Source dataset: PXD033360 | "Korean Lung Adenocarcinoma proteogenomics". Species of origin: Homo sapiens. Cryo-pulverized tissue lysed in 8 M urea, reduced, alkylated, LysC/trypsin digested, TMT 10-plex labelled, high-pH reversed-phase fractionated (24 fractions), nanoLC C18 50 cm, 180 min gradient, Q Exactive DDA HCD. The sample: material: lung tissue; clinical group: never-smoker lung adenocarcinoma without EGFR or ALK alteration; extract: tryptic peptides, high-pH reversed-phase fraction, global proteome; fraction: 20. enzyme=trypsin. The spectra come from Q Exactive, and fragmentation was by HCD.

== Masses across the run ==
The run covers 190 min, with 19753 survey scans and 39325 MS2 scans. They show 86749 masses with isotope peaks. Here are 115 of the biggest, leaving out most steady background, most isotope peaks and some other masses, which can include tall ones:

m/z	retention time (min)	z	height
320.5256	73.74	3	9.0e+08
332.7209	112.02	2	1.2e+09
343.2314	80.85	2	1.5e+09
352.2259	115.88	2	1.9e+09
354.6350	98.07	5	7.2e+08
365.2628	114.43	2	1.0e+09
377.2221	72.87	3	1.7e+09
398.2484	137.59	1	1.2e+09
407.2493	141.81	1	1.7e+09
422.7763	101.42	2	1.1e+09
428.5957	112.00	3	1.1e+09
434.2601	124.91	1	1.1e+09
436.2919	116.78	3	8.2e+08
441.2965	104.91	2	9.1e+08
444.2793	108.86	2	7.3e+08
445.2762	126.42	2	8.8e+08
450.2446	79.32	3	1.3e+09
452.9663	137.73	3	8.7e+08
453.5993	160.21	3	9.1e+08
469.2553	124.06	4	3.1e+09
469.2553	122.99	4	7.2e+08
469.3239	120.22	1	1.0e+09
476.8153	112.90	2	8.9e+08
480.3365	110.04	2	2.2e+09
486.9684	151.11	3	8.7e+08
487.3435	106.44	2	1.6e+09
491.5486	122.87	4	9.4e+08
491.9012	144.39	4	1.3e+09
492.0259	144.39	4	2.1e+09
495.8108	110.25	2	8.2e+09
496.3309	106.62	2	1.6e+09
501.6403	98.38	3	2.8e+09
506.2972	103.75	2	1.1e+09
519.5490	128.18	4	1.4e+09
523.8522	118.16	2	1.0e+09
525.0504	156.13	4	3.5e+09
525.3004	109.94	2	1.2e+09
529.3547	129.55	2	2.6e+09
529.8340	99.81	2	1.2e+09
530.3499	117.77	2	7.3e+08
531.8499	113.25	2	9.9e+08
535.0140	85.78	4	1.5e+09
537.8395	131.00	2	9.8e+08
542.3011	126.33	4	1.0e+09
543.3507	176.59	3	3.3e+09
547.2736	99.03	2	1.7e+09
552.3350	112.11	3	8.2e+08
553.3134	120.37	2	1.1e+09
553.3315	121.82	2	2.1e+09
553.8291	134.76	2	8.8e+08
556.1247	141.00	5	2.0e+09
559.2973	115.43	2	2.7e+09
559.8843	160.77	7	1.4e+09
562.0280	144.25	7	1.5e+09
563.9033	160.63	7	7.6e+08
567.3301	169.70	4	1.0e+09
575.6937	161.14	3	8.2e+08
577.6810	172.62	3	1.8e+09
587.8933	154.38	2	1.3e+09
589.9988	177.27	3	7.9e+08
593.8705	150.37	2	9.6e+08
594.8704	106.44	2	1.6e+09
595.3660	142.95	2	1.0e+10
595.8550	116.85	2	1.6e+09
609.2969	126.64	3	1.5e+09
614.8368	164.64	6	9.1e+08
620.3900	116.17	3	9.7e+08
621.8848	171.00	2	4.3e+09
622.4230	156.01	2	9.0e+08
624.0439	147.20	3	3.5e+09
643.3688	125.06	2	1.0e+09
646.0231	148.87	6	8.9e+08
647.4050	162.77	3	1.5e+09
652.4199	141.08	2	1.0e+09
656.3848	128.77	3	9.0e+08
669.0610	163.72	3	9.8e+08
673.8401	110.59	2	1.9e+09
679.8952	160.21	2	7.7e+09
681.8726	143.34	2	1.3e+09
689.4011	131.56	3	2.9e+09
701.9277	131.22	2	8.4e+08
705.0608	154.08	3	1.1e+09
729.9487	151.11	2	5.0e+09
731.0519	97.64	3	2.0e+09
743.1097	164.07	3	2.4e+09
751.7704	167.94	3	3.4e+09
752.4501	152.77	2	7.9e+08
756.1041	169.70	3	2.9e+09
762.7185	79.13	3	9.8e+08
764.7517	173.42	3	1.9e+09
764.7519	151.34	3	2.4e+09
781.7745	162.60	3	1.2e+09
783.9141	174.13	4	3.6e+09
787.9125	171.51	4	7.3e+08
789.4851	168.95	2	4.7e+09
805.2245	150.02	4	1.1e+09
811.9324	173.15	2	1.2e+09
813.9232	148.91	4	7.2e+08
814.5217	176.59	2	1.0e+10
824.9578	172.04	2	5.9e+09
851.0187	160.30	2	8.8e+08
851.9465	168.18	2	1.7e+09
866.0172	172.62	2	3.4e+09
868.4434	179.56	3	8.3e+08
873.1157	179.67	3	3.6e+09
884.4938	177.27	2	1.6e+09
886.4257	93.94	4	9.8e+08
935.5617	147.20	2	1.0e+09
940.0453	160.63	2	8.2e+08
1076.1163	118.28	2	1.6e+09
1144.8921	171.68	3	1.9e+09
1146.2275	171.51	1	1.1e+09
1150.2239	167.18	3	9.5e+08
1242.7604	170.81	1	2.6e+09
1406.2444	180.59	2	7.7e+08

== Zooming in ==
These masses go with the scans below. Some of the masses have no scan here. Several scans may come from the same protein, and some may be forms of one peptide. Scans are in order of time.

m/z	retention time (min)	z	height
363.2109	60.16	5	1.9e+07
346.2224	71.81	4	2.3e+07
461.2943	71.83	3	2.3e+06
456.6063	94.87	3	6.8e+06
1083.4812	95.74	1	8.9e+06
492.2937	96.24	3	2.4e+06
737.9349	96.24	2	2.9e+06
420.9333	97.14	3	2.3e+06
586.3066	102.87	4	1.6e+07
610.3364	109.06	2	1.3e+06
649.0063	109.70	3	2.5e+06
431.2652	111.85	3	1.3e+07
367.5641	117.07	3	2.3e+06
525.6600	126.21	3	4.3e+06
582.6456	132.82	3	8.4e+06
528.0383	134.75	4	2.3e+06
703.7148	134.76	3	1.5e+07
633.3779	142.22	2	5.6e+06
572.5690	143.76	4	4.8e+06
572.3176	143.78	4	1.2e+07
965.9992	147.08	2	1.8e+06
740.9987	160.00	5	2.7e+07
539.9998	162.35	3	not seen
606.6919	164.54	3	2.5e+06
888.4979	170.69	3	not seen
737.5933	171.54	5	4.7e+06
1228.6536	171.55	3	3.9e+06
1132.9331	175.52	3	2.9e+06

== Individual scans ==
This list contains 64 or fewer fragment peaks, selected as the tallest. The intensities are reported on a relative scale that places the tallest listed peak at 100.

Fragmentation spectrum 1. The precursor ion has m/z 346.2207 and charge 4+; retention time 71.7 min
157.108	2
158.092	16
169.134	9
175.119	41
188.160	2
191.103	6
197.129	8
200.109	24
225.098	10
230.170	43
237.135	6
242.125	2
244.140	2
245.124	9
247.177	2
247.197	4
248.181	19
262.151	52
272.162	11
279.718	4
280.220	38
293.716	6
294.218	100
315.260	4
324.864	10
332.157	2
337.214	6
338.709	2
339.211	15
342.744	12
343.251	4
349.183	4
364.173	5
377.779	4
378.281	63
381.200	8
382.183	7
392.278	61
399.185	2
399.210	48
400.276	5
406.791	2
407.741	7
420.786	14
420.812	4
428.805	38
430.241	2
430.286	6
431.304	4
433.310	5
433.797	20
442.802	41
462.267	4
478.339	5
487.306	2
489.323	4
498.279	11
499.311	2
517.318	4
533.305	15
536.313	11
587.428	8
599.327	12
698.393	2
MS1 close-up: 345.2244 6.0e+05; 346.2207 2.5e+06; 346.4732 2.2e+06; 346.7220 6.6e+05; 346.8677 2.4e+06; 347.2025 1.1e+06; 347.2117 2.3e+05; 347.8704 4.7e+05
Assignments: y1 +R 175.119, y2 +S 262.151, y3 +H 399.210, y3 2+ 200.109, y4 +V 498.279, y5 +T 599.327, y6 +V 698.393, b1 +(+229.16)-K(+229.16) 587.428, b1 2+ 294.218, b2 2+ +P 342.744, b3 2+ +V 392.278, b4 2+ +T 442.802, y1-H2O 157.108, y1-NH3 158.092, y2-H2O 244.140, y2-NH3 245.124, y3-H2O 381.200, y3-NH3 382.183, y3-H2O 2+ 191.103, b4-H2O 2+ 433.797, int PV-CO 169.134, int PV 197.129, int HS 225.098, int VH 237.135, cleaved tag 230.170
Ranking:
#1 (+229.16)-K(+229.16)PVTVHSR, probability 0.99
Source protein: Large ribosomal subunit protein eL19 (RPL19, P84098)

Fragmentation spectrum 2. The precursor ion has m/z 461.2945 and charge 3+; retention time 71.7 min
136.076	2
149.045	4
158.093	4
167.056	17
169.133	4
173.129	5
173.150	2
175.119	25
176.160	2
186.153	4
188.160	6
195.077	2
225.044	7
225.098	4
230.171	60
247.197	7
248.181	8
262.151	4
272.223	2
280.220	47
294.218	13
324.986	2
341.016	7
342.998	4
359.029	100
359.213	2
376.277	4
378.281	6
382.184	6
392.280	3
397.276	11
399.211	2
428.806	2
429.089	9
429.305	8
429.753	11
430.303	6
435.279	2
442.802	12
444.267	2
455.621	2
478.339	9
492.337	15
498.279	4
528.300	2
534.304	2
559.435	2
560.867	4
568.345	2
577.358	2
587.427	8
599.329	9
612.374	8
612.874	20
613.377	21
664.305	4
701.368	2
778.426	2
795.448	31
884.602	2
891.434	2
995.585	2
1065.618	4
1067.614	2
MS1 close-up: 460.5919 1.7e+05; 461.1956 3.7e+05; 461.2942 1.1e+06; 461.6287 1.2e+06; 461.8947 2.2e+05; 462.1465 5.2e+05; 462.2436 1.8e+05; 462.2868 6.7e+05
Same neutral mass as scan 1, at another charge and at about the same time. Recurring here: scan 1's b1 2+, b3 2+, b4 2+, y1, y2, y3, y4 and y5.
Assignments: y1 +R 175.119, y2 +S 262.151, y3 +H 399.211, y4 +V 498.279, y5 +T 599.329, y7 +PV 795.448, b1 +(+229.16)-K(+229.16) 587.427, b1 2+ 294.218, b3 2+ +PV 392.280, b4 +T 884.602, b4 2+ 442.802, b5 2+ +V 492.337, b6 2+ +H 560.867, y1-NH3 158.093, y3-NH3 382.184, y7-NH3 778.426, a1 559.435, prec-NH3 3+ 455.621, int PVTVH 534.304, cleaved tag 230.171
Ranking:
#1 (+229.16)-K(+229.16)PVTVHSR, probability 0.99
Source protein: Large ribosomal subunit protein eL19 (RPL19, P84098)

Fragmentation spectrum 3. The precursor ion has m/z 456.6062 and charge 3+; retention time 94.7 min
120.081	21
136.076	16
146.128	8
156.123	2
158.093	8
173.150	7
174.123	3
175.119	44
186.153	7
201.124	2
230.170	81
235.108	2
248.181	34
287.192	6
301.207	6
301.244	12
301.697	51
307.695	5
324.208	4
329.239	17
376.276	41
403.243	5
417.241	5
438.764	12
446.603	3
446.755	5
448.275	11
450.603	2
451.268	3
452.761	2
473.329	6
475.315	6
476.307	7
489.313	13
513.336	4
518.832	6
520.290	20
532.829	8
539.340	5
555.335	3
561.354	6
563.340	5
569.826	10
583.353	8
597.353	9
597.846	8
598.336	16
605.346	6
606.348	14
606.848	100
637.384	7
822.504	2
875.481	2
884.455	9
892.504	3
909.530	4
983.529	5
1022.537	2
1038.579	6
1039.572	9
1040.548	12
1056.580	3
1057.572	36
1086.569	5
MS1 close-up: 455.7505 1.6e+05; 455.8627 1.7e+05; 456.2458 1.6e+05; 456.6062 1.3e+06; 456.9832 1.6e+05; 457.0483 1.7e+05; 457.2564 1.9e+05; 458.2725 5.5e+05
Assignments: y1 +R 175.119, y5 2+ 403.243, y6 +S 892.504, y6 2+ 446.755, y7 +F 1039.572, y7 2+ 520.290, b1 +(+229.16)-V 329.239, b2 +F 476.307, b3 +S 563.340, b5 2+ +GK(+229.16) 489.313, b6 2+ +S 532.829, b7 2+ +E 597.353, y1-NH3 158.093, y6-NH3 875.481, y7-NH3 1022.537, a1 301.244, prec-H2O 3+ 450.603, imm(F) 120.081, cleaved tag 230.170
Ranking:
#1 (+229.16)-VFSGK(+229.16)SER, probability 0.99
Source protein: Heterogeneous nuclear ribonucleoprotein L (HNRNPL, P14866)

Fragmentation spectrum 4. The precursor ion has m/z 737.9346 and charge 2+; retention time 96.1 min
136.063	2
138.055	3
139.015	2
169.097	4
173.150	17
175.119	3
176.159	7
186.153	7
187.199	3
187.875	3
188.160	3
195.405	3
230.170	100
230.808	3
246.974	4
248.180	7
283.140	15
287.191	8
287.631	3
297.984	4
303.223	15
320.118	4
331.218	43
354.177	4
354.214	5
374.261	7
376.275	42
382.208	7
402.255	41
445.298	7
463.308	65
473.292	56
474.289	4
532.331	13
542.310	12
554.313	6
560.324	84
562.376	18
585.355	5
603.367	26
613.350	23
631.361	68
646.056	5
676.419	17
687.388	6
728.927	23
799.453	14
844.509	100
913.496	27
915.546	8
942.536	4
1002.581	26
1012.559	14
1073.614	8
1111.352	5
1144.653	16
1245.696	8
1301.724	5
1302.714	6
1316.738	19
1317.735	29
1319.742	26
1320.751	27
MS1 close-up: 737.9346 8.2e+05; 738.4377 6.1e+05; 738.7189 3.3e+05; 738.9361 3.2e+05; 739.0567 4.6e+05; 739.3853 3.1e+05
Assignments: y1 +K(+229.16) 376.275, y2 +S 463.308, y3 +V 562.376, y4 +N 676.419, y6 +PA 844.509, y7 +A 915.546, y8 +S 1002.581, y9 +A 1073.614, y10 +A 1144.653, b1 +(+229.16)-T 331.218, b2 +A 402.255, b3 +A 473.292, b4 +S 560.324, b5 +A 631.361, b7 +PA 799.453, b8 +N 913.496, b9 +V 1012.559, b4-H2O 542.310, b5-H2O 613.350, a1 303.223, a2 374.261, a3 445.298, a4 532.331, a5 603.367, prec-H2O 2+ 728.927, int AP 169.097, int PAN 283.140, int APAN 354.177, int PANV 382.208, cleaved tag 230.170
Ranking:
#1 (+229.16)-TAASAPANVSK(+229.16), probability 0.99
Source protein: RalBP1-associated Eps domain-containing protein 1 (REPS1, Q96D71)

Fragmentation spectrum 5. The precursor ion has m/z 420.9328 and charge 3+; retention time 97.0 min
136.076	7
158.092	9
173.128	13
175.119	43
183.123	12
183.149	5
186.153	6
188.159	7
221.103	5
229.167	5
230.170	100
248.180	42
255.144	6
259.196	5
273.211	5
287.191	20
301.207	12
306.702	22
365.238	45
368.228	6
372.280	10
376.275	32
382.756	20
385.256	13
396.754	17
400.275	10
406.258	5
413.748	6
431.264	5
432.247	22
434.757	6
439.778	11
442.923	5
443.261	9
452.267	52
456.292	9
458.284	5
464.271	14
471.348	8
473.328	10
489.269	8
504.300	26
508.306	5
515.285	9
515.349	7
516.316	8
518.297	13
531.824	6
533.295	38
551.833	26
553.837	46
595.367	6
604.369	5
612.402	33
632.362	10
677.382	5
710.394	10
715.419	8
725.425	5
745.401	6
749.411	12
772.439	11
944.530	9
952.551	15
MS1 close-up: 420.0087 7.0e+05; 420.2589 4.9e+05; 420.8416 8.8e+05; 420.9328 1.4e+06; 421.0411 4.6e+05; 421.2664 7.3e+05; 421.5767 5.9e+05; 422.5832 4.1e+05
Assignments: no ion series assigned
Ranking: no reliable match

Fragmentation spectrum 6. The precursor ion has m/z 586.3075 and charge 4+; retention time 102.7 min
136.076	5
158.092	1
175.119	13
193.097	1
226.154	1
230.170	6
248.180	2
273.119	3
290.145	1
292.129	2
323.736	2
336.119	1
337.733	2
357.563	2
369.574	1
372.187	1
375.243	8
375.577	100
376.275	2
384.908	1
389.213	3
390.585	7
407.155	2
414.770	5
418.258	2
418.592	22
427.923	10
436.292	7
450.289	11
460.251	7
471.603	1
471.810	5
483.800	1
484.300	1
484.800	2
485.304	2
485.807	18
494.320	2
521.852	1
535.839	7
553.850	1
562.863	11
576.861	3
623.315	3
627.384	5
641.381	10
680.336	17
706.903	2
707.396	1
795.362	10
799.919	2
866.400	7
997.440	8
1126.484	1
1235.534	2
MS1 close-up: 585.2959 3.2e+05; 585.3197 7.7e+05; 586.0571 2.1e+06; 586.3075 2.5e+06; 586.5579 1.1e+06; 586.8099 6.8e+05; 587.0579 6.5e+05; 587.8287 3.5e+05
Assignments: y1 +R 175.119, y2 +D 290.145, y3 +V 389.213, y4 +A 460.251, y5 +Y 623.315, y6 +G 680.336, y7 +D 795.362, y8 +A 866.400, y9 +M 997.440, y10 +E 1126.484, b2 2+ +(+229.16)-SK(+229.16) 337.733, b4 2+ +PG 414.770, b5 2+ +A 450.289, b6 2+ +A 485.807, y1-NH3 158.092, y2-NH3 273.119, y3-NH3 372.187, int GYA 292.129, int DGY 336.119, int ADGY 407.155, imm(Y) 136.076, cleaved tag 230.170
Ranking:
#1 (+229.16)-SK(+229.16)PGAAM(+15.99)VEMADGYAVDR, probability 0.90
Source protein: Heterogeneous nuclear ribonucleoprotein L (HNRNPL, P14866)

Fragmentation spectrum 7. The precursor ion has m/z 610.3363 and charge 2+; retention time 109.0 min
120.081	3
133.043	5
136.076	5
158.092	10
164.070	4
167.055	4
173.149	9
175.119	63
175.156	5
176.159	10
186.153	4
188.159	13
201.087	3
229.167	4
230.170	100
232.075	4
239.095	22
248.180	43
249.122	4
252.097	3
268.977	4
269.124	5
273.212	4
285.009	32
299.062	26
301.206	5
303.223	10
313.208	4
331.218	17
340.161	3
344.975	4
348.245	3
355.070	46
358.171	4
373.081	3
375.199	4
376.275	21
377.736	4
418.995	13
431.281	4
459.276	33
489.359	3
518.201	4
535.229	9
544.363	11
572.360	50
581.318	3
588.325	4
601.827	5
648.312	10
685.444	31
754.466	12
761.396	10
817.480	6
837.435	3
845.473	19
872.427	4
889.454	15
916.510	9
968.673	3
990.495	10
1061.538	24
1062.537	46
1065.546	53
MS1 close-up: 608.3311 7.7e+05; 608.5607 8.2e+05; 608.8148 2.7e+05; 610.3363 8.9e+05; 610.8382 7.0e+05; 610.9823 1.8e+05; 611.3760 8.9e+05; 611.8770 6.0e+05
Assignments: y1 +R 175.119, y3 +AE 375.199, y4 +C(+57.02) 535.229, y5 +L 648.312, y6 +I 761.396, y7 +Q 889.454, b1 +(+229.16)-T 331.218, b2 +Q 459.276, b3 +I 572.360, b4 +L 685.444, b5 +C(+57.02) 845.473, b6 +A 916.510, y1-NH3 158.092, y3-NH3 358.171, y4-NH3 518.201, y7-NH3 872.427, a1 303.223, a2 431.281, a3 544.363, a5 817.480, prec-NH3 2+ 601.827, imm(C(cam)) 133.043, cleaved tag 230.170
Ranking:
#1 (+229.16)-TQILC(+57.02)AER, probability 0.99
Source protein: ATP-dependent RNA helicase DHX58 (DHX58, Q96C10)

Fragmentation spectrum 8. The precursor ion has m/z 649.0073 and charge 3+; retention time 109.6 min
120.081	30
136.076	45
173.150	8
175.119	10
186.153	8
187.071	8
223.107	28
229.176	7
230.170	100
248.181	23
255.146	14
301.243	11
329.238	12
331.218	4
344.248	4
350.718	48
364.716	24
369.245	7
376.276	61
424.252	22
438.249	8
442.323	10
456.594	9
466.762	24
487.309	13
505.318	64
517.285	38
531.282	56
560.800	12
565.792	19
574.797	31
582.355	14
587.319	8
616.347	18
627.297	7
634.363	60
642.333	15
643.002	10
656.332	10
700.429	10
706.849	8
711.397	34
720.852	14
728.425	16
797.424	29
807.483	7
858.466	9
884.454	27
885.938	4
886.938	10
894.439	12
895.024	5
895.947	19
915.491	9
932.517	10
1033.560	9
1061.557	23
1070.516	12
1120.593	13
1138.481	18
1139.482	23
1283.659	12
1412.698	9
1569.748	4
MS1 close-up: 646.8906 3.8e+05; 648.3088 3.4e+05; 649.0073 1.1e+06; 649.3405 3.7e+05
Assignments: y1 +K(+229.16) 376.276, y2 +E 505.318, y3 +E 634.363, y4 +Y 797.424, y5 +S 884.454, y7 +GE 1070.516, b4 728.425, b4 2+ 364.716, b5 2+ +F 438.249, b6 +G 932.517, b6 2+ 466.762, b7 +E 1061.557, b7 2+ 531.282, b8 2+ +S 574.797, b9 2+ +Y 656.332, b10 2+ +E 720.852, b11 +E 1569.748, y2-H2O 487.309, y3-H2O 616.347, b3-NH3 582.355, b4-NH3 711.397, b5-NH3 858.466, b6-NH3 915.491, b8-H2O 2+ 565.792, a4 700.429, a7 1033.560, prec-H2O 3+ 643.002, int GE 187.071, imm(F) 120.081, imm(Y) 136.076, cleaved tag 230.170
Ranking:
#1 (+229.16)-RVNEFGESYEEK(+229.16), probability 0.99
Source protein: Lipid scramblase CLPTM1L (CLPTM1L, Q96KA5)

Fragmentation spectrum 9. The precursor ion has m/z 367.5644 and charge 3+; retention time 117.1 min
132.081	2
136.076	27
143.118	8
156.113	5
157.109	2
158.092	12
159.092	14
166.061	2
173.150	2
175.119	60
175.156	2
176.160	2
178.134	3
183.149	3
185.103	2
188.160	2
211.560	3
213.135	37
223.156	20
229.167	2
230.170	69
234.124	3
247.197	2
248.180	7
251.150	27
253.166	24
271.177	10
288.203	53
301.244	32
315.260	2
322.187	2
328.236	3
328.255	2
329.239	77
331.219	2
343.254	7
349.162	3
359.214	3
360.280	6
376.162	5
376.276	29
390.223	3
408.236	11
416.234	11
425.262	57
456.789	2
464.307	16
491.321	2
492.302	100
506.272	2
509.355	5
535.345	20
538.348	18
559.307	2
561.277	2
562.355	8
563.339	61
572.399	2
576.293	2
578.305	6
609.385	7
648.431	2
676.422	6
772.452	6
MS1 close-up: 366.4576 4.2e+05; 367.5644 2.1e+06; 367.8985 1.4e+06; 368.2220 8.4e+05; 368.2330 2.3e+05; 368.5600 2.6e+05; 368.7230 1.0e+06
Assignments: y1 +R 175.119, y2 +L 288.203, y3 +H 425.262, y3 2+ 213.135, y4 +L 538.348, y5 +A 609.385, y6 +Y 772.452, b1 +(+229.16)-V 329.239, b2 +Y 492.302, b3 +A 563.339, b4 +L 676.422, y1-H2O 157.109, y1-NH3 158.092, y2-NH3 271.177, y3-NH3 408.236, a1 301.244, a2 464.307, a3 535.345, a4 648.431, int LH-CO 223.156, int LH 251.150, int ALH 322.187, imm(Y) 136.076, cleaved tag 230.170
Ranking:
#1 (+229.16)-VYALHLR, probability 0.99
Source protein: ATP-dependent RNA helicase DHX58 (DHX58, Q96C10)

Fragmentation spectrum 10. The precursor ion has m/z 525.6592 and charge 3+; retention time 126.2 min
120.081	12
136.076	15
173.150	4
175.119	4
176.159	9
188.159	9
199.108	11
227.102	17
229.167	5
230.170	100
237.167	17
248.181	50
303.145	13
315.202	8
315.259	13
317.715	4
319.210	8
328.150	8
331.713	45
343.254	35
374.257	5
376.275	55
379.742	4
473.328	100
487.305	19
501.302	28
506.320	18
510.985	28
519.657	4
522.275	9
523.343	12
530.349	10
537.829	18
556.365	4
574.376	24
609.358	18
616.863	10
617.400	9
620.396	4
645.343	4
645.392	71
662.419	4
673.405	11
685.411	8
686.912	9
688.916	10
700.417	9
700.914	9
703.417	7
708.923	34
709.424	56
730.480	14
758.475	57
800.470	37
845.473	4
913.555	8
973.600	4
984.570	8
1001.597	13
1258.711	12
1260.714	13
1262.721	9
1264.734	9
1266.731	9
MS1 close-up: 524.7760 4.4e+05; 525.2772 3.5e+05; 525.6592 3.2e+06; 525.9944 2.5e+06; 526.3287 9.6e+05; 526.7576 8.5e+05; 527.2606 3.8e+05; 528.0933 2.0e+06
Assignments: y1 +K(+229.16) 376.275, y2 +P 473.328, y2 2+ 237.167, y3 +T 574.376, y4 +E 703.417, y5 +P 800.470, y6 +L 913.555, y8 2+ +YR 616.863, b1 +(+229.16)-L 343.254, b2 +Y 506.320, b3 +R 662.419, b3 2+ 331.713, b6 +LPE 1001.597, b6 2+ 501.302, y3-H2O 556.365, y4-H2O 685.411, b3-NH3 645.392, b4-NH3 758.475, b4-NH3 2+ 379.742, b6-NH3 984.570, a1 315.259, a6 973.600, prec-H2O 3+ 519.657, int TP 199.108, int PE 227.102, int PET 328.150, imm(Y) 136.076, cleaved tag 230.170
Ranking:
#1 (+229.16)-LYRLPETPK(+229.16), probability 0.99
Source protein: Glycylpeptide N-tetradecanoyltransferase 1 (NMT1, P30419)

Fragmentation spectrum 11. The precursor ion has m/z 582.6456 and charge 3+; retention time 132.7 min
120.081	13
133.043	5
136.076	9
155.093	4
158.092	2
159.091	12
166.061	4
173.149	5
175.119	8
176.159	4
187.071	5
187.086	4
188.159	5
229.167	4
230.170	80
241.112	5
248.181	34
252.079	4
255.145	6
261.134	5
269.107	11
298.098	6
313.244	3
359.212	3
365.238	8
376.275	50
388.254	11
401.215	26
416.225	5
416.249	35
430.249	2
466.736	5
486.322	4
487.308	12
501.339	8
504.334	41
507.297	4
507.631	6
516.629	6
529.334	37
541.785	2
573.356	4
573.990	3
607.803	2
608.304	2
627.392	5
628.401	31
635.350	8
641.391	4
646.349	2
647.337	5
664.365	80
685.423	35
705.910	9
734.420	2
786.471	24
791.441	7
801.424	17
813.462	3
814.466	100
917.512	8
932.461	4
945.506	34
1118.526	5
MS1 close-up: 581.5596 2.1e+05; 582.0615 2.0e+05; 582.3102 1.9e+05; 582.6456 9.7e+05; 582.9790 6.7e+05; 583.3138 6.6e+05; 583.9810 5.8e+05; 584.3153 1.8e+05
Assignments: y1 +K(+229.16) 376.275, y2 +Q 504.334, y3 +C(+57.02) 664.365, y4 +H 801.424, y4 2+ 401.215, y5 +M 932.461, y5 2+ 466.736, y7 +GE 1118.526, b1 +(+229.16)-W 416.249, b2 +L 529.334, b3 +V 628.401, b4 +G 685.423, b5 +E 814.466, b6 +M 945.506, b7 2+ +H 541.785, y2-H2O 486.322, y2-NH3 487.308, y3-H2O 646.349, y3-NH3 647.337, a1 388.254, a2 501.339, a5 786.471, a6 917.512, int GE 187.071, int MH-CO 241.112, int MH 269.107, int HC(+57.02) 298.098, imm(C(cam)) 133.043, imm(W) 159.091, cleaved tag 230.170
Ranking:
#1 (+229.16)-WLVGEMHC(+57.02)QK(+229.16), probability 0.99
Source protein: Complement component C7 (C7, P10643)

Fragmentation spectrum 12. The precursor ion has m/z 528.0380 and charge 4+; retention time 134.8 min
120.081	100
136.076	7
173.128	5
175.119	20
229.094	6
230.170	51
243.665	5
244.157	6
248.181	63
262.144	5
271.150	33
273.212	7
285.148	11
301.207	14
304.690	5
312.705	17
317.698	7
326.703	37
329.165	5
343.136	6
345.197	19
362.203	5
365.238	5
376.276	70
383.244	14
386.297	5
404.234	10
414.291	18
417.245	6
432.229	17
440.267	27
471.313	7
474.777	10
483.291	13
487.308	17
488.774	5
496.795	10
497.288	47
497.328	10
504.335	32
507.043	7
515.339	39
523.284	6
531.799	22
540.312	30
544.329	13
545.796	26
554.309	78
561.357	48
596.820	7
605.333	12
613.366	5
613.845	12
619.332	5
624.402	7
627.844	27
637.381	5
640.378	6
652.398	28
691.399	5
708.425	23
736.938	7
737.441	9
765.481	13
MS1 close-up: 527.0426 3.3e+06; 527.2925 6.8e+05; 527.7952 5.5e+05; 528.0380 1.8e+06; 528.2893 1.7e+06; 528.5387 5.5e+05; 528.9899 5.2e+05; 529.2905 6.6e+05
Assignments: y1 +K(+229.16) 376.276, y2 +Q 504.335, y3 +G 561.357, y4 +F 708.425, b1 +(+229.16)-A 301.207, b2 +I 414.291, b3 +T 515.339, b4 +H 652.398, b4 2+ 326.703, b5 +L 765.481, b5 2+ 383.244, b6 2+ +N 440.267, b7 2+ +N 497.288, b8 2+ +N 554.309, b9 2+ +F 627.844, y2-NH3 487.308, y2-NH3 2+ 244.157, y3-NH3 544.329, y4-NH3 691.399, b3-H2O 497.328, b4-H2O 2+ 317.698, b7-NH3 2+ 488.774, b8-NH3 2+ 545.796, b9-NH3 2+ 619.332, a1 273.212, a2 386.297, a4 624.402, int NN 229.094, int NNN 343.136, imm(F) 120.081, cleaved tag 230.170
Ranking:
#1 (+229.16)-AITHLNNNFM(+15.99)FGQK(+229.16), probability 0.99
Source protein: Heterogeneous nuclear ribonucleoprotein L (HNRNPL, P14866)

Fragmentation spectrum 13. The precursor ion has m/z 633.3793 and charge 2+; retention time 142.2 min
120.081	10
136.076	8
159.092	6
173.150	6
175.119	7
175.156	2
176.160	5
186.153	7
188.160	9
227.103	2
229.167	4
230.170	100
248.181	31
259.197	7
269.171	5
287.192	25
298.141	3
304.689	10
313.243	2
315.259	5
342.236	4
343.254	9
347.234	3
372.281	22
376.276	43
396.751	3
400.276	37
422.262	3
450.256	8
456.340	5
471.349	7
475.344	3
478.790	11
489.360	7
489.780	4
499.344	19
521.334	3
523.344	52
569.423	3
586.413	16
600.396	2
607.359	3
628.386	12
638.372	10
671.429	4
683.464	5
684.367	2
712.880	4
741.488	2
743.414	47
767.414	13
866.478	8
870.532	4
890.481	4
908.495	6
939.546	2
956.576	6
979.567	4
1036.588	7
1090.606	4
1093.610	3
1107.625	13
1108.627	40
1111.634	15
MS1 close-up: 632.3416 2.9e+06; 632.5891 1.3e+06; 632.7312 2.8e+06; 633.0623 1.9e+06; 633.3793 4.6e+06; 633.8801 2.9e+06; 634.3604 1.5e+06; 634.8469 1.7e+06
Assignments: no ion series assigned
Ranking: unassigned

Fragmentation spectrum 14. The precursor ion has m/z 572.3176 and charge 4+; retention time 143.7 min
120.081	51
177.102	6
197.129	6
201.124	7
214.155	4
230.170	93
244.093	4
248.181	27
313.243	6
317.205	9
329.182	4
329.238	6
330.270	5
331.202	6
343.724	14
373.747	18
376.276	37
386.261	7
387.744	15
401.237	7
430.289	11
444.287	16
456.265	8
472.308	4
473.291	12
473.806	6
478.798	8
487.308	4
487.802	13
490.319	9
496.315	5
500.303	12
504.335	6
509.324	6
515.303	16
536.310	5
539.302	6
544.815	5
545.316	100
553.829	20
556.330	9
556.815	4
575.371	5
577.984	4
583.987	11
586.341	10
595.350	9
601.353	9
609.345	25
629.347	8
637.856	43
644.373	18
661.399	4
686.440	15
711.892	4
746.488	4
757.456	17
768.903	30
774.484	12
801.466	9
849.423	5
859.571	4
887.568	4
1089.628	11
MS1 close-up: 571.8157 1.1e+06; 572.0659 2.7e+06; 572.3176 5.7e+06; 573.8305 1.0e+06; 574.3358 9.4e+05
Assignments: y1 +K(+229.16) 376.276, y2 +N 490.319, b4 661.399, b4 2+ 331.202, b5 +L 774.484, b5 2+ 387.744, b6 +L 887.568, b6 2+ 444.287, b7 2+ +S 487.802, b8 +D 1089.628, b8 2+ 545.316, b9 2+ +Q 609.345, b10 2+ +G 637.856, b12 2+ +FD 768.903, y2-H2O 472.308, y2-NH3 473.291, y4-CH4SO 686.440, y5-CH4SO 801.466, b4-NH3 644.373, b5-NH3 757.456, b7-H2O 2+ 478.798, b8-H2O 2+ 536.310, b10-NH3 2+ 629.347, a5 746.488, a6 859.571, int LS 201.124, int DQ 244.093, imm(F) 120.081, cleaved tag 230.170
Ranking:
#1 (+229.16)-RFGALLSDQGFDLM(+15.99)NK(+229.16), probability 0.90
Source protein: Cyclin-dependent kinase 11B (CDK11B, P21127) (or a close relative)

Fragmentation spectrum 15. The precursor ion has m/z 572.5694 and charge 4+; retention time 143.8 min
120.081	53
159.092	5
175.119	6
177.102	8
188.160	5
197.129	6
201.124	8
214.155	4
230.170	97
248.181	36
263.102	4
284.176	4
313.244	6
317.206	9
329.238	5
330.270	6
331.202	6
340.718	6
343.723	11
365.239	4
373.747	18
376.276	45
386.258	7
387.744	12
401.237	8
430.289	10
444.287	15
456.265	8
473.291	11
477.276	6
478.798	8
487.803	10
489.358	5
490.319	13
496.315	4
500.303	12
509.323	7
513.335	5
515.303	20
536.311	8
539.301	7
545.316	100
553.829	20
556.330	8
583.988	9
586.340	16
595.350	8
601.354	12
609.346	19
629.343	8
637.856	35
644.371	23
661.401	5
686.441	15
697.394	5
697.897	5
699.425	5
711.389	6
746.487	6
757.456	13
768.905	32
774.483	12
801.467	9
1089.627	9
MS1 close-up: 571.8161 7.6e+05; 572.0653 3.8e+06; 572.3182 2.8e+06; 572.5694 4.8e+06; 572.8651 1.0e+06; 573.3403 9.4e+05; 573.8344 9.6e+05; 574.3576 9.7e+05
Assignments: y1 +K(+229.16) 376.276, y2 +N 490.319, b4 661.401, b4 2+ 331.202, b5 +L 774.483, b5 2+ 387.744, b6 2+ +L 444.287, b7 2+ +S 487.803, b8 +D 1089.627, b8 2+ 545.316, b9 2+ +Q 609.346, b10 2+ +G 637.856, b11 2+ +F 711.389, b12 2+ +D 768.905, y2-NH3 473.291, y4-CH4SO 686.441, y5-CH4SO 801.467, b4-NH3 644.371, b5-NH3 757.456, b7-H2O 2+ 478.798, b8-H2O 2+ 536.311, b10-NH3 2+ 629.343, a5 746.487, int LS 201.124, int FD 263.102, imm(F) 120.081, cleaved tag 230.170
Ranking:
#1 (+229.16)-RFGALLSDQGFDLM(+15.99)NK(+229.16) via the M+1 peak, probability 0.90
Source protein: Cyclin-dependent kinase 11B (CDK11B, P21127) (or a close relative)

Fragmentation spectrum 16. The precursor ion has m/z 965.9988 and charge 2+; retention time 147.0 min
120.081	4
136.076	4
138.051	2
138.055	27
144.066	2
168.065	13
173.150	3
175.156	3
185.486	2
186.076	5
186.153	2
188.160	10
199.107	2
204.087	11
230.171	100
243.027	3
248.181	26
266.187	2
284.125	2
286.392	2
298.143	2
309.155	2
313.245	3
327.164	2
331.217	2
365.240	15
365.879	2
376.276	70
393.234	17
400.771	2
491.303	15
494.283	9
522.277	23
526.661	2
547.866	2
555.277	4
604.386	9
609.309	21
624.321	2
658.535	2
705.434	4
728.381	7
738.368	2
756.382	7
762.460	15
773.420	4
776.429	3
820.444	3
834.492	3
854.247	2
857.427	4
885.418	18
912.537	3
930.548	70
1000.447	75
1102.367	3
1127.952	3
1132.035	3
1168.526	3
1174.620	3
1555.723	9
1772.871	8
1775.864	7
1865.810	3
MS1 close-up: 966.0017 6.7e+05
Assignments: y1 +K(+229.16) 376.276, y2 +D 491.303, y3 +I 604.386, y4 +T 705.434, y5 +G 762.460, y7 +PA 930.548, y9 +ED 1174.620, b1 +(+229.16)-Y 393.234, b2 +E 522.277, b3 +S 609.309, b4 +F 756.382, b5 +E 885.418, b6 +D 1000.447, b8 +PA 1168.526, y7-H2O 912.537, b4-H2O 738.368, a1 365.240, a2 494.283, a4 728.381, a5 857.427, int DPA 284.125, int PAGT 327.164, int PAGTID 555.277, imm(F) 120.081, imm(Y) 136.076, cleaved tag 230.171
Ranking:
#1 (+229.16)-YESFEDPAGTIDK(+229.16) via the M+1 peak, probability 0.99
Source protein: Neurobeachin-like protein 2 (NBEAL2, Q6ZNJ1)

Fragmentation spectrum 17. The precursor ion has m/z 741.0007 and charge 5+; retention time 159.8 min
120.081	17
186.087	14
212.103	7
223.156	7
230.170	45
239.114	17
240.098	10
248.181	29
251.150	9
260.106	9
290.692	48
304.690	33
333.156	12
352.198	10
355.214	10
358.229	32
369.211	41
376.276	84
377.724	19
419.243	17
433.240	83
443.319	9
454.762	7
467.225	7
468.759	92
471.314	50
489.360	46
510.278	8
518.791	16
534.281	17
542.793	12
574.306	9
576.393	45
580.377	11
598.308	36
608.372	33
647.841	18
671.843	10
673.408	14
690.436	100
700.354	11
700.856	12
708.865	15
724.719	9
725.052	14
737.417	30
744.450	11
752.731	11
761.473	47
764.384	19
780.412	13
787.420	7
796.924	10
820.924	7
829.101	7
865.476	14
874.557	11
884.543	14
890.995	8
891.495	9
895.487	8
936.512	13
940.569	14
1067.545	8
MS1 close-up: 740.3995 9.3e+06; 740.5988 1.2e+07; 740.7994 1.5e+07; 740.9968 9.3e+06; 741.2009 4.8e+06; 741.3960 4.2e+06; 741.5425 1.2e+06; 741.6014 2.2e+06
Assignments: y1 +K(+229.16) 376.276, y2 +L 489.360, y3 +S 576.393, y4 +N 690.436, y5 +A 761.473, y6 +I 874.557, b1 +(+229.16)-Q 358.229, b2 +L 471.314, b3 +H 608.372, b3 2+ 304.690, b4 +E 737.417, b4 2+ 369.211, b5 +Q 865.476, b5 2+ 433.240, b6 +A 936.512, b6 2+ 468.759, b7 +M 1067.545, b7 2+ 534.281, b8 2+ +Q 598.308, b9 2+ +F 671.843, b10 2+ +G 700.354, b11 2+ +Q 764.384, b12 2+ +L 820.924, y4-NH3 673.408, y5-NH3 744.450, a2 443.319, a3 580.377, int GQ 186.087, int LH-CO 223.156, int TH 239.114, int LH 251.150, int MQ 260.106, int QFG 333.156, int LTH 352.198, int THLD 467.225, imm(F) 120.081, cleaved tag 230.170, b10 2+ isotope 700.856
Ranking:
#1 (+229.16)-QLHEQAMQFGQLLTHLDTTQQM(+15.99)IANSLK(+229.16) via the M+2 peak, probability 0.85
Source protein: Dynactin subunit 2 (DCTN2, Q13561)

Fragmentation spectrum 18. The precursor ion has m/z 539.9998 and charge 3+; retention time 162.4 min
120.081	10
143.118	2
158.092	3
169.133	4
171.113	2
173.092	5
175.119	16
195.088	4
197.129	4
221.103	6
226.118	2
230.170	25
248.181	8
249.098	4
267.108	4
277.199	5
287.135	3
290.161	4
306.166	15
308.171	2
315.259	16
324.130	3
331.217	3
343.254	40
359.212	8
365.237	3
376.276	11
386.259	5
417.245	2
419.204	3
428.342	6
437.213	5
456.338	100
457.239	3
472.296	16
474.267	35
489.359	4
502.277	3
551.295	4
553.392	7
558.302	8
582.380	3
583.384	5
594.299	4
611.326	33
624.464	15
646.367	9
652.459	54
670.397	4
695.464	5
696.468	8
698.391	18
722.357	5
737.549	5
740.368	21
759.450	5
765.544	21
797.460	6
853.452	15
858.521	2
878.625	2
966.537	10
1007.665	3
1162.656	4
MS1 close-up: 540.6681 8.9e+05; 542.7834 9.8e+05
Assignments: y1 +R 175.119, y3 +LE 417.245, y4 +G 474.267, y5 +H 611.326, y5 2+ 306.166, y6 +E 740.368, y7 +L 853.452, y8 +L 966.537, y10 +PV 1162.656, b1 +(+229.16)-I 343.254, b2 +I 456.338, b3 +P 553.392, b4 +V 652.459, b5 +L 765.544, b6 +L 878.625, b7 +E 1007.665, y1-NH3 158.092, y2-NH3 287.135, y4-NH3 457.239, y5-NH3 594.299, y6-H2O 722.357, a1 315.259, a2 428.342, a4 624.464, a5 737.549, int GL-CO 143.118, int PV-CO 169.133, int GL 171.113, int HG 195.088, int PV 197.129, int EH-H2O 249.098, int EH 267.108, int HGL 308.171, int EHG 324.130, int LEHG 437.213, cleaved tag 230.170
Ranking:
#1 (+229.16)-IIPVLLEHGLER, probability 0.99
Source protein: DNA ligase 1 (LIG1, P18858)

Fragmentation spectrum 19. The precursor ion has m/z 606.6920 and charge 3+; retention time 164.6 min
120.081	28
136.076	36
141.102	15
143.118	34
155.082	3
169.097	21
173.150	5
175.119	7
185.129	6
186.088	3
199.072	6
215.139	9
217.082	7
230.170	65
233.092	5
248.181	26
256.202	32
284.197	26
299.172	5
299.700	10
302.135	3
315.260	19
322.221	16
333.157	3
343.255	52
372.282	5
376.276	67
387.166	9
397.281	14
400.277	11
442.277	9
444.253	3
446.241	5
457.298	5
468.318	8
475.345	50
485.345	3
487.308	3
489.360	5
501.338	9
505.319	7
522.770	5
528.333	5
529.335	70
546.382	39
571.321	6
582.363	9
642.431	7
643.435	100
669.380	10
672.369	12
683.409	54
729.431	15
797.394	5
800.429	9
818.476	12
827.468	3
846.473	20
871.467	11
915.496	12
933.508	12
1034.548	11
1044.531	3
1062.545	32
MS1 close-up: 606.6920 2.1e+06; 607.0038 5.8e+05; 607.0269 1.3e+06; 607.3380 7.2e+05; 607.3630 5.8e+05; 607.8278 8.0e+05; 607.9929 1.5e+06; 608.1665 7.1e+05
Assignments: y1 +K(+229.16) 376.276, y2 +V 475.345, y3 +A 546.382, y4 +P 643.435, y4 2+ 322.221, b1 +(+229.16)-I 343.255, b2 +W 529.335, b4 +PG 683.409, b5 +Y 846.473, b6 +S 933.508, b7 +E 1062.545, b6-H2O 915.496, b7-H2O 1044.531, a1 315.260, a2 501.338, a5 818.476, a7 1034.548, int PA-CO 141.102, int PG 155.082, int PA 169.097, int SE-H2O 199.072, int SE 217.082, imm(Y) 136.076, cleaved tag 230.170
Ranking:
#1 (+229.16)-IWPGYSELPAVK(+229.16), probability 0.99
Source protein: Cyclin-dependent kinase 11B (CDK11B, P21127)

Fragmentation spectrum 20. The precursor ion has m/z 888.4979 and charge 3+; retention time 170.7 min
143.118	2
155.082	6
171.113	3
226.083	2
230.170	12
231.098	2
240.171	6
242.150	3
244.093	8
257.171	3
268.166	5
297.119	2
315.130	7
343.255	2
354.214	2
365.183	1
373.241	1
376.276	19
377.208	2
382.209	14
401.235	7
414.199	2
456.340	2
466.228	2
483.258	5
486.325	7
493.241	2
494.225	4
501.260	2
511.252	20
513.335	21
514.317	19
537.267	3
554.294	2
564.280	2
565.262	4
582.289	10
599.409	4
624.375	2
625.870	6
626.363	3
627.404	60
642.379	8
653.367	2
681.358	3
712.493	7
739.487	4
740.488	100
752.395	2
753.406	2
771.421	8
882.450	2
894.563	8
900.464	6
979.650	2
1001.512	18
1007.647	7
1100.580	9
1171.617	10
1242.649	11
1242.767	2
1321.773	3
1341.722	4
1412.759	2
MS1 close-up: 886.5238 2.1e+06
Assignments: no ion series assigned
Ranking: no confident match

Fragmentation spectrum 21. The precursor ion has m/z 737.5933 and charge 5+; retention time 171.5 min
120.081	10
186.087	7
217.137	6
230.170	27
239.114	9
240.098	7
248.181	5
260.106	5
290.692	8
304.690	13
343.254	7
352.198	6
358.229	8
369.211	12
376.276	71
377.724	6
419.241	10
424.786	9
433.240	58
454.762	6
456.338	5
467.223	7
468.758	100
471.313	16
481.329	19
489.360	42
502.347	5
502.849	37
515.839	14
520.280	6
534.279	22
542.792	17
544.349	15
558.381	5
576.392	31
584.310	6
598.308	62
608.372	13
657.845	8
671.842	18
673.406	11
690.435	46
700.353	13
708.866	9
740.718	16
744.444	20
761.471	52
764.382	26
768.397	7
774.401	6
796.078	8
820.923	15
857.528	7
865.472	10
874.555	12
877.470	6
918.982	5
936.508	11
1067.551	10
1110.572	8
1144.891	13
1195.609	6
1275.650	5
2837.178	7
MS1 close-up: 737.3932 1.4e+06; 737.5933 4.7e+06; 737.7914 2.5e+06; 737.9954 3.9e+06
Assignments: y1 +K(+229.16) 376.276, y2 +L 489.360, y3 +S 576.392, y4 +N 690.435, y5 +A 761.471, y6 +I 874.555, b1 +(+229.16)-Q 358.229, b2 +L 471.313, b3 +H 608.372, b3 2+ 304.690, b4 2+ +E 369.211, b5 +Q 865.472, b5 2+ 433.240, b6 +A 936.508, b6 2+ 468.758, b7 +M 1067.551, b7 2+ 534.279, b8 +Q 1195.609, b8 2+ 598.308, b9 2+ +F 671.842, b10 2+ +G 700.353, b11 2+ +Q 764.382, b12 2+ +L 820.923, b13 2+ +L 877.470, b17 2+ 1110.572, b17 3+ 740.718, b18 3+ +T 774.401, b20 2+ +TQ 1275.650, y3-H2O 558.381, y4-NH3 673.406, y5-NH3 744.444, y6-NH3 857.528, b14-H2O 2+ 918.982, int GQ 186.087, int TH 239.114, int MQ 260.106, int LTH 352.198, int THLD 467.223, imm(F) 120.081, cleaved tag 230.170
Ranking:
#1 (+229.16)-QLHEQAMQFGQLLTHLDTTQQMIANSLK(+229.16) via the M+1 peak, probability 0.90
#2 (+229.16)-QLHEQAMQFGQLLTHLDTTQQ(+0.98)MIANSLK(+229.16), probability 0.05
Source protein: Dynactin subunit 2 (DCTN2, Q13561)

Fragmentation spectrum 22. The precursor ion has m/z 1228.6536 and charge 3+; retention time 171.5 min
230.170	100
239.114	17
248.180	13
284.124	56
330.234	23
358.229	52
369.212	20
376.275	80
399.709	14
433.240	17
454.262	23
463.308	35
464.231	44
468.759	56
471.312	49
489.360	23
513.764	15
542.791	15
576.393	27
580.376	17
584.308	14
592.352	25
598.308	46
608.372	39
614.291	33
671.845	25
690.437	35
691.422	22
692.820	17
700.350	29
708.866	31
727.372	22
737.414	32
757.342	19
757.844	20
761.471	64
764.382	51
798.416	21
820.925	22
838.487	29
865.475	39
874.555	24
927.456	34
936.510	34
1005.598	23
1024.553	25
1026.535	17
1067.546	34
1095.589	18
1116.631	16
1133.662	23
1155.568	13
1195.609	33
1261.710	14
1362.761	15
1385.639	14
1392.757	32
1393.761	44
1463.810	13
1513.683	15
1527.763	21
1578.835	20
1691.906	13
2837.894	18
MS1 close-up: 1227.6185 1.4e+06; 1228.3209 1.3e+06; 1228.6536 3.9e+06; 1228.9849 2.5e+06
Assignments: y1 +K(+229.16) 376.275, y2 +L 489.360, y3 +S 576.393, y4 +N 690.437, y5 +A 761.471, y6 +I 874.555, y7 +M 1005.598, y8 +Q 1133.662, y9 +Q 1261.710, y10 +T 1362.761, y11 +T 1463.810, y12 +D 1578.835, y13 +L 1691.906, b1 +(+229.16)-Q 358.229, b2 +L 471.312, b3 +H 608.372, b4 +E 737.414, b4 2+ 369.212, b5 +Q 865.475, b5 2+ 433.240, b6 +A 936.510, b6 2+ 468.759, b7 +M 1067.546, b8 +Q 1195.609, b8 2+ 598.308, b9 2+ +F 671.845, b10 2+ +G 700.350, b11 +Q 1527.763, b11 2+ 764.382, b12 2+ +L 820.925, y8-NH3 1116.631, a1 330.234, a3 580.376, int TH 239.114, cleaved tag 230.170
Ranking:
#1 (+229.16)-QLHEQAMQFGQLLTHLDTTQQMIANSLK(+229.16) via the M+1 peak, probability 0.99
Source protein: Dynactin subunit 2 (DCTN2, Q13561)

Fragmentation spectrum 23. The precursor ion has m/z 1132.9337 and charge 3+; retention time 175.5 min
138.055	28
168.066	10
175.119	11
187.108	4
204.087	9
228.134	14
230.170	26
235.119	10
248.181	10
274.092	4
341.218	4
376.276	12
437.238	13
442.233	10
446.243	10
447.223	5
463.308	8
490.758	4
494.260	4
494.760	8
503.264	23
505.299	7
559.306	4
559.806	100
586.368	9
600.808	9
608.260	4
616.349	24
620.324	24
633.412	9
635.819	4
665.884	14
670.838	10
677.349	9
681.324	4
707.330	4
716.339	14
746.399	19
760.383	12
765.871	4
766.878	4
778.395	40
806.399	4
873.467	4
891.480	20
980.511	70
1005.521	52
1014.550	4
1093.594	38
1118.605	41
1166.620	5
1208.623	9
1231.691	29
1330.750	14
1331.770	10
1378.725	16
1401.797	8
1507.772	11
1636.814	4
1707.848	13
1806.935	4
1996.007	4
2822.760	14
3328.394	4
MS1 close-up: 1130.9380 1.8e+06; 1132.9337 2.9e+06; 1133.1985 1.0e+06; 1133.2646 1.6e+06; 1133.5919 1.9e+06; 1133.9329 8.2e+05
Assignments: y1 +R 175.119, y5 586.368, y6 +C(+57.02) 746.399, y7 2+ +H 442.233, y8 +P 980.511, y8 2+ 490.758, y9 +I 1093.594, y10 +D 1208.623, y12 +GL 1378.725, y13 +E 1507.772, y14 +E 1636.814, y15 +A 1707.848, y16 +V 1806.935, b2 +(+229.16)-FQ 505.299, b3 +D 620.324, b4 +G 677.349, b5 +T 778.395, b6 +L 891.480, b7 +N 1005.521, b8 +L 1118.605, b9 +L 1231.691, b10 +V 1330.750, b11 +A 1401.797, b5-H2O 760.383, b6-H2O 873.467, int SV 187.108, int LN 228.134, int PH 235.119, int LNL 341.218, int PHC(+57.02)NV 608.260, int PHC(+57.02)NVV 707.330, cleaved tag 230.170
Ranking:
#1 (+229.16)-FQDGTLNLLVATSVAEEGLDIPHC(+57.02)NVVVR via the M+1 peak, probability 0.99
Source protein: ATP-dependent RNA helicase DHX58 (DHX58, Q96C10)

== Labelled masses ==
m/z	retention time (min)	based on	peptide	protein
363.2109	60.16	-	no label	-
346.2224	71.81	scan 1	(+229.16)-K(+229.16)PVTVHSR	RPL19
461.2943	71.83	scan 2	(+229.16)-K(+229.16)PVTVHSR	RPL19
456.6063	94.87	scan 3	(+229.16)-VFSGK(+229.16)SER	HNRNPL
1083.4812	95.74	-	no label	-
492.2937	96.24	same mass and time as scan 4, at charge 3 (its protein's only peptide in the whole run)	(+229.16)-TAASAPANVSK(+229.16)	REPS1 (rests on one peptide)
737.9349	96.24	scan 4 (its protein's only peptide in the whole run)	(+229.16)-TAASAPANVSK(+229.16)	REPS1 (rests on one peptide)
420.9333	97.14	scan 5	no label	-
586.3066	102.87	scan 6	(+229.16)-SK(+229.16)PGAAM(+15.99)VEMADGYAVDR	HNRNPL
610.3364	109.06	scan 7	(+229.16)-TQILC(+57.02)AER	DHX58
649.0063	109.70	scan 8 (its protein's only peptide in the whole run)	(+229.16)-RVNEFGESYEEK(+229.16)	CLPTM1L (rests on one peptide)
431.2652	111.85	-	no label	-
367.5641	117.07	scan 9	(+229.16)-VYALHLR	DHX58
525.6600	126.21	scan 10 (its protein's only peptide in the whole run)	(+229.16)-LYRLPETPK(+229.16)	NMT1 (rests on one peptide)
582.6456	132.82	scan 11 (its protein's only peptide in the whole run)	(+229.16)-WLVGEMHC(+57.02)QK(+229.16)	C7 (rests on one peptide)
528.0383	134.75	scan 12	(+229.16)-AITHLNNNFM(+15.99)FGQK(+229.16)	HNRNPL
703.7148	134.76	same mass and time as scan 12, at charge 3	(+229.16)-AITHLNNNFM(+15.99)FGQK(+229.16)	HNRNPL
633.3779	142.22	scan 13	no label	-
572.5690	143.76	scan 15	(+229.16)-RFGALLSDQGFDLM(+15.99)NK(+229.16) via the M+1 peak	CDK11B (or a close relative)
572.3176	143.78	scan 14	(+229.16)-RFGALLSDQGFDLM(+15.99)NK(+229.16)	CDK11B (or a close relative)
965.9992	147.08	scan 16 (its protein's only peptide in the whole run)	(+229.16)-YESFEDPAGTIDK(+229.16) via the M+1 peak	NBEAL2 (rests on one peptide)
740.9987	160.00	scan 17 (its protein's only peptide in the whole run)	(+229.16)-QLHEQAMQFGQLLTHLDTTQQM(+15.99)IANSLK(+229.16) via the M+2 peak	DCTN2 (rests on one peptide)
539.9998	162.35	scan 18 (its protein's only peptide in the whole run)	(+229.16)-IIPVLLEHGLER	LIG1 (rests on one peptide)
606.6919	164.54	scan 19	(+229.16)-IWPGYSELPAVK(+229.16)	CDK11B
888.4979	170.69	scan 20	no label	-
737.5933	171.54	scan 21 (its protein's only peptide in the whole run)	(+229.16)-QLHEQAMQFGQLLTHLDTTQQMIANSLK(+229.16) via the M+1 peak	DCTN2 (rests on one peptide)
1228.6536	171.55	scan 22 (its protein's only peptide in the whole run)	(+229.16)-QLHEQAMQFGQLLTHLDTTQQMIANSLK(+229.16) via the M+1 peak	DCTN2 (rests on one peptide)
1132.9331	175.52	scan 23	(+229.16)-FQDGTLNLLVATSVAEEGLDIPHC(+57.02)NVVVR via the M+1 peak	DHX58

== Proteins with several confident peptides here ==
- Scans 3, 6 and 12: 3 peptides of Heterogeneous nuclear ribonucleoprotein L (HNRNPL, P14866). These scans cover residues 417-448 and 534-541 of its 589 residues.
- Scans 7, 9 and 23: 3 peptides of ATP-dependent RNA helicase DHX58 (DHX58, Q96C10). These scans cover residues 279-285, 318-325 and 427-455 of its 678 residues.
- Scans 14, 15 and 19: 2 peptides of Cyclin-dependent kinase 11B (CDK11B, P21127). These scans cover residues 661-672 and 687-702 of its 795 residues. 1 of the peptides could also come from a close relative.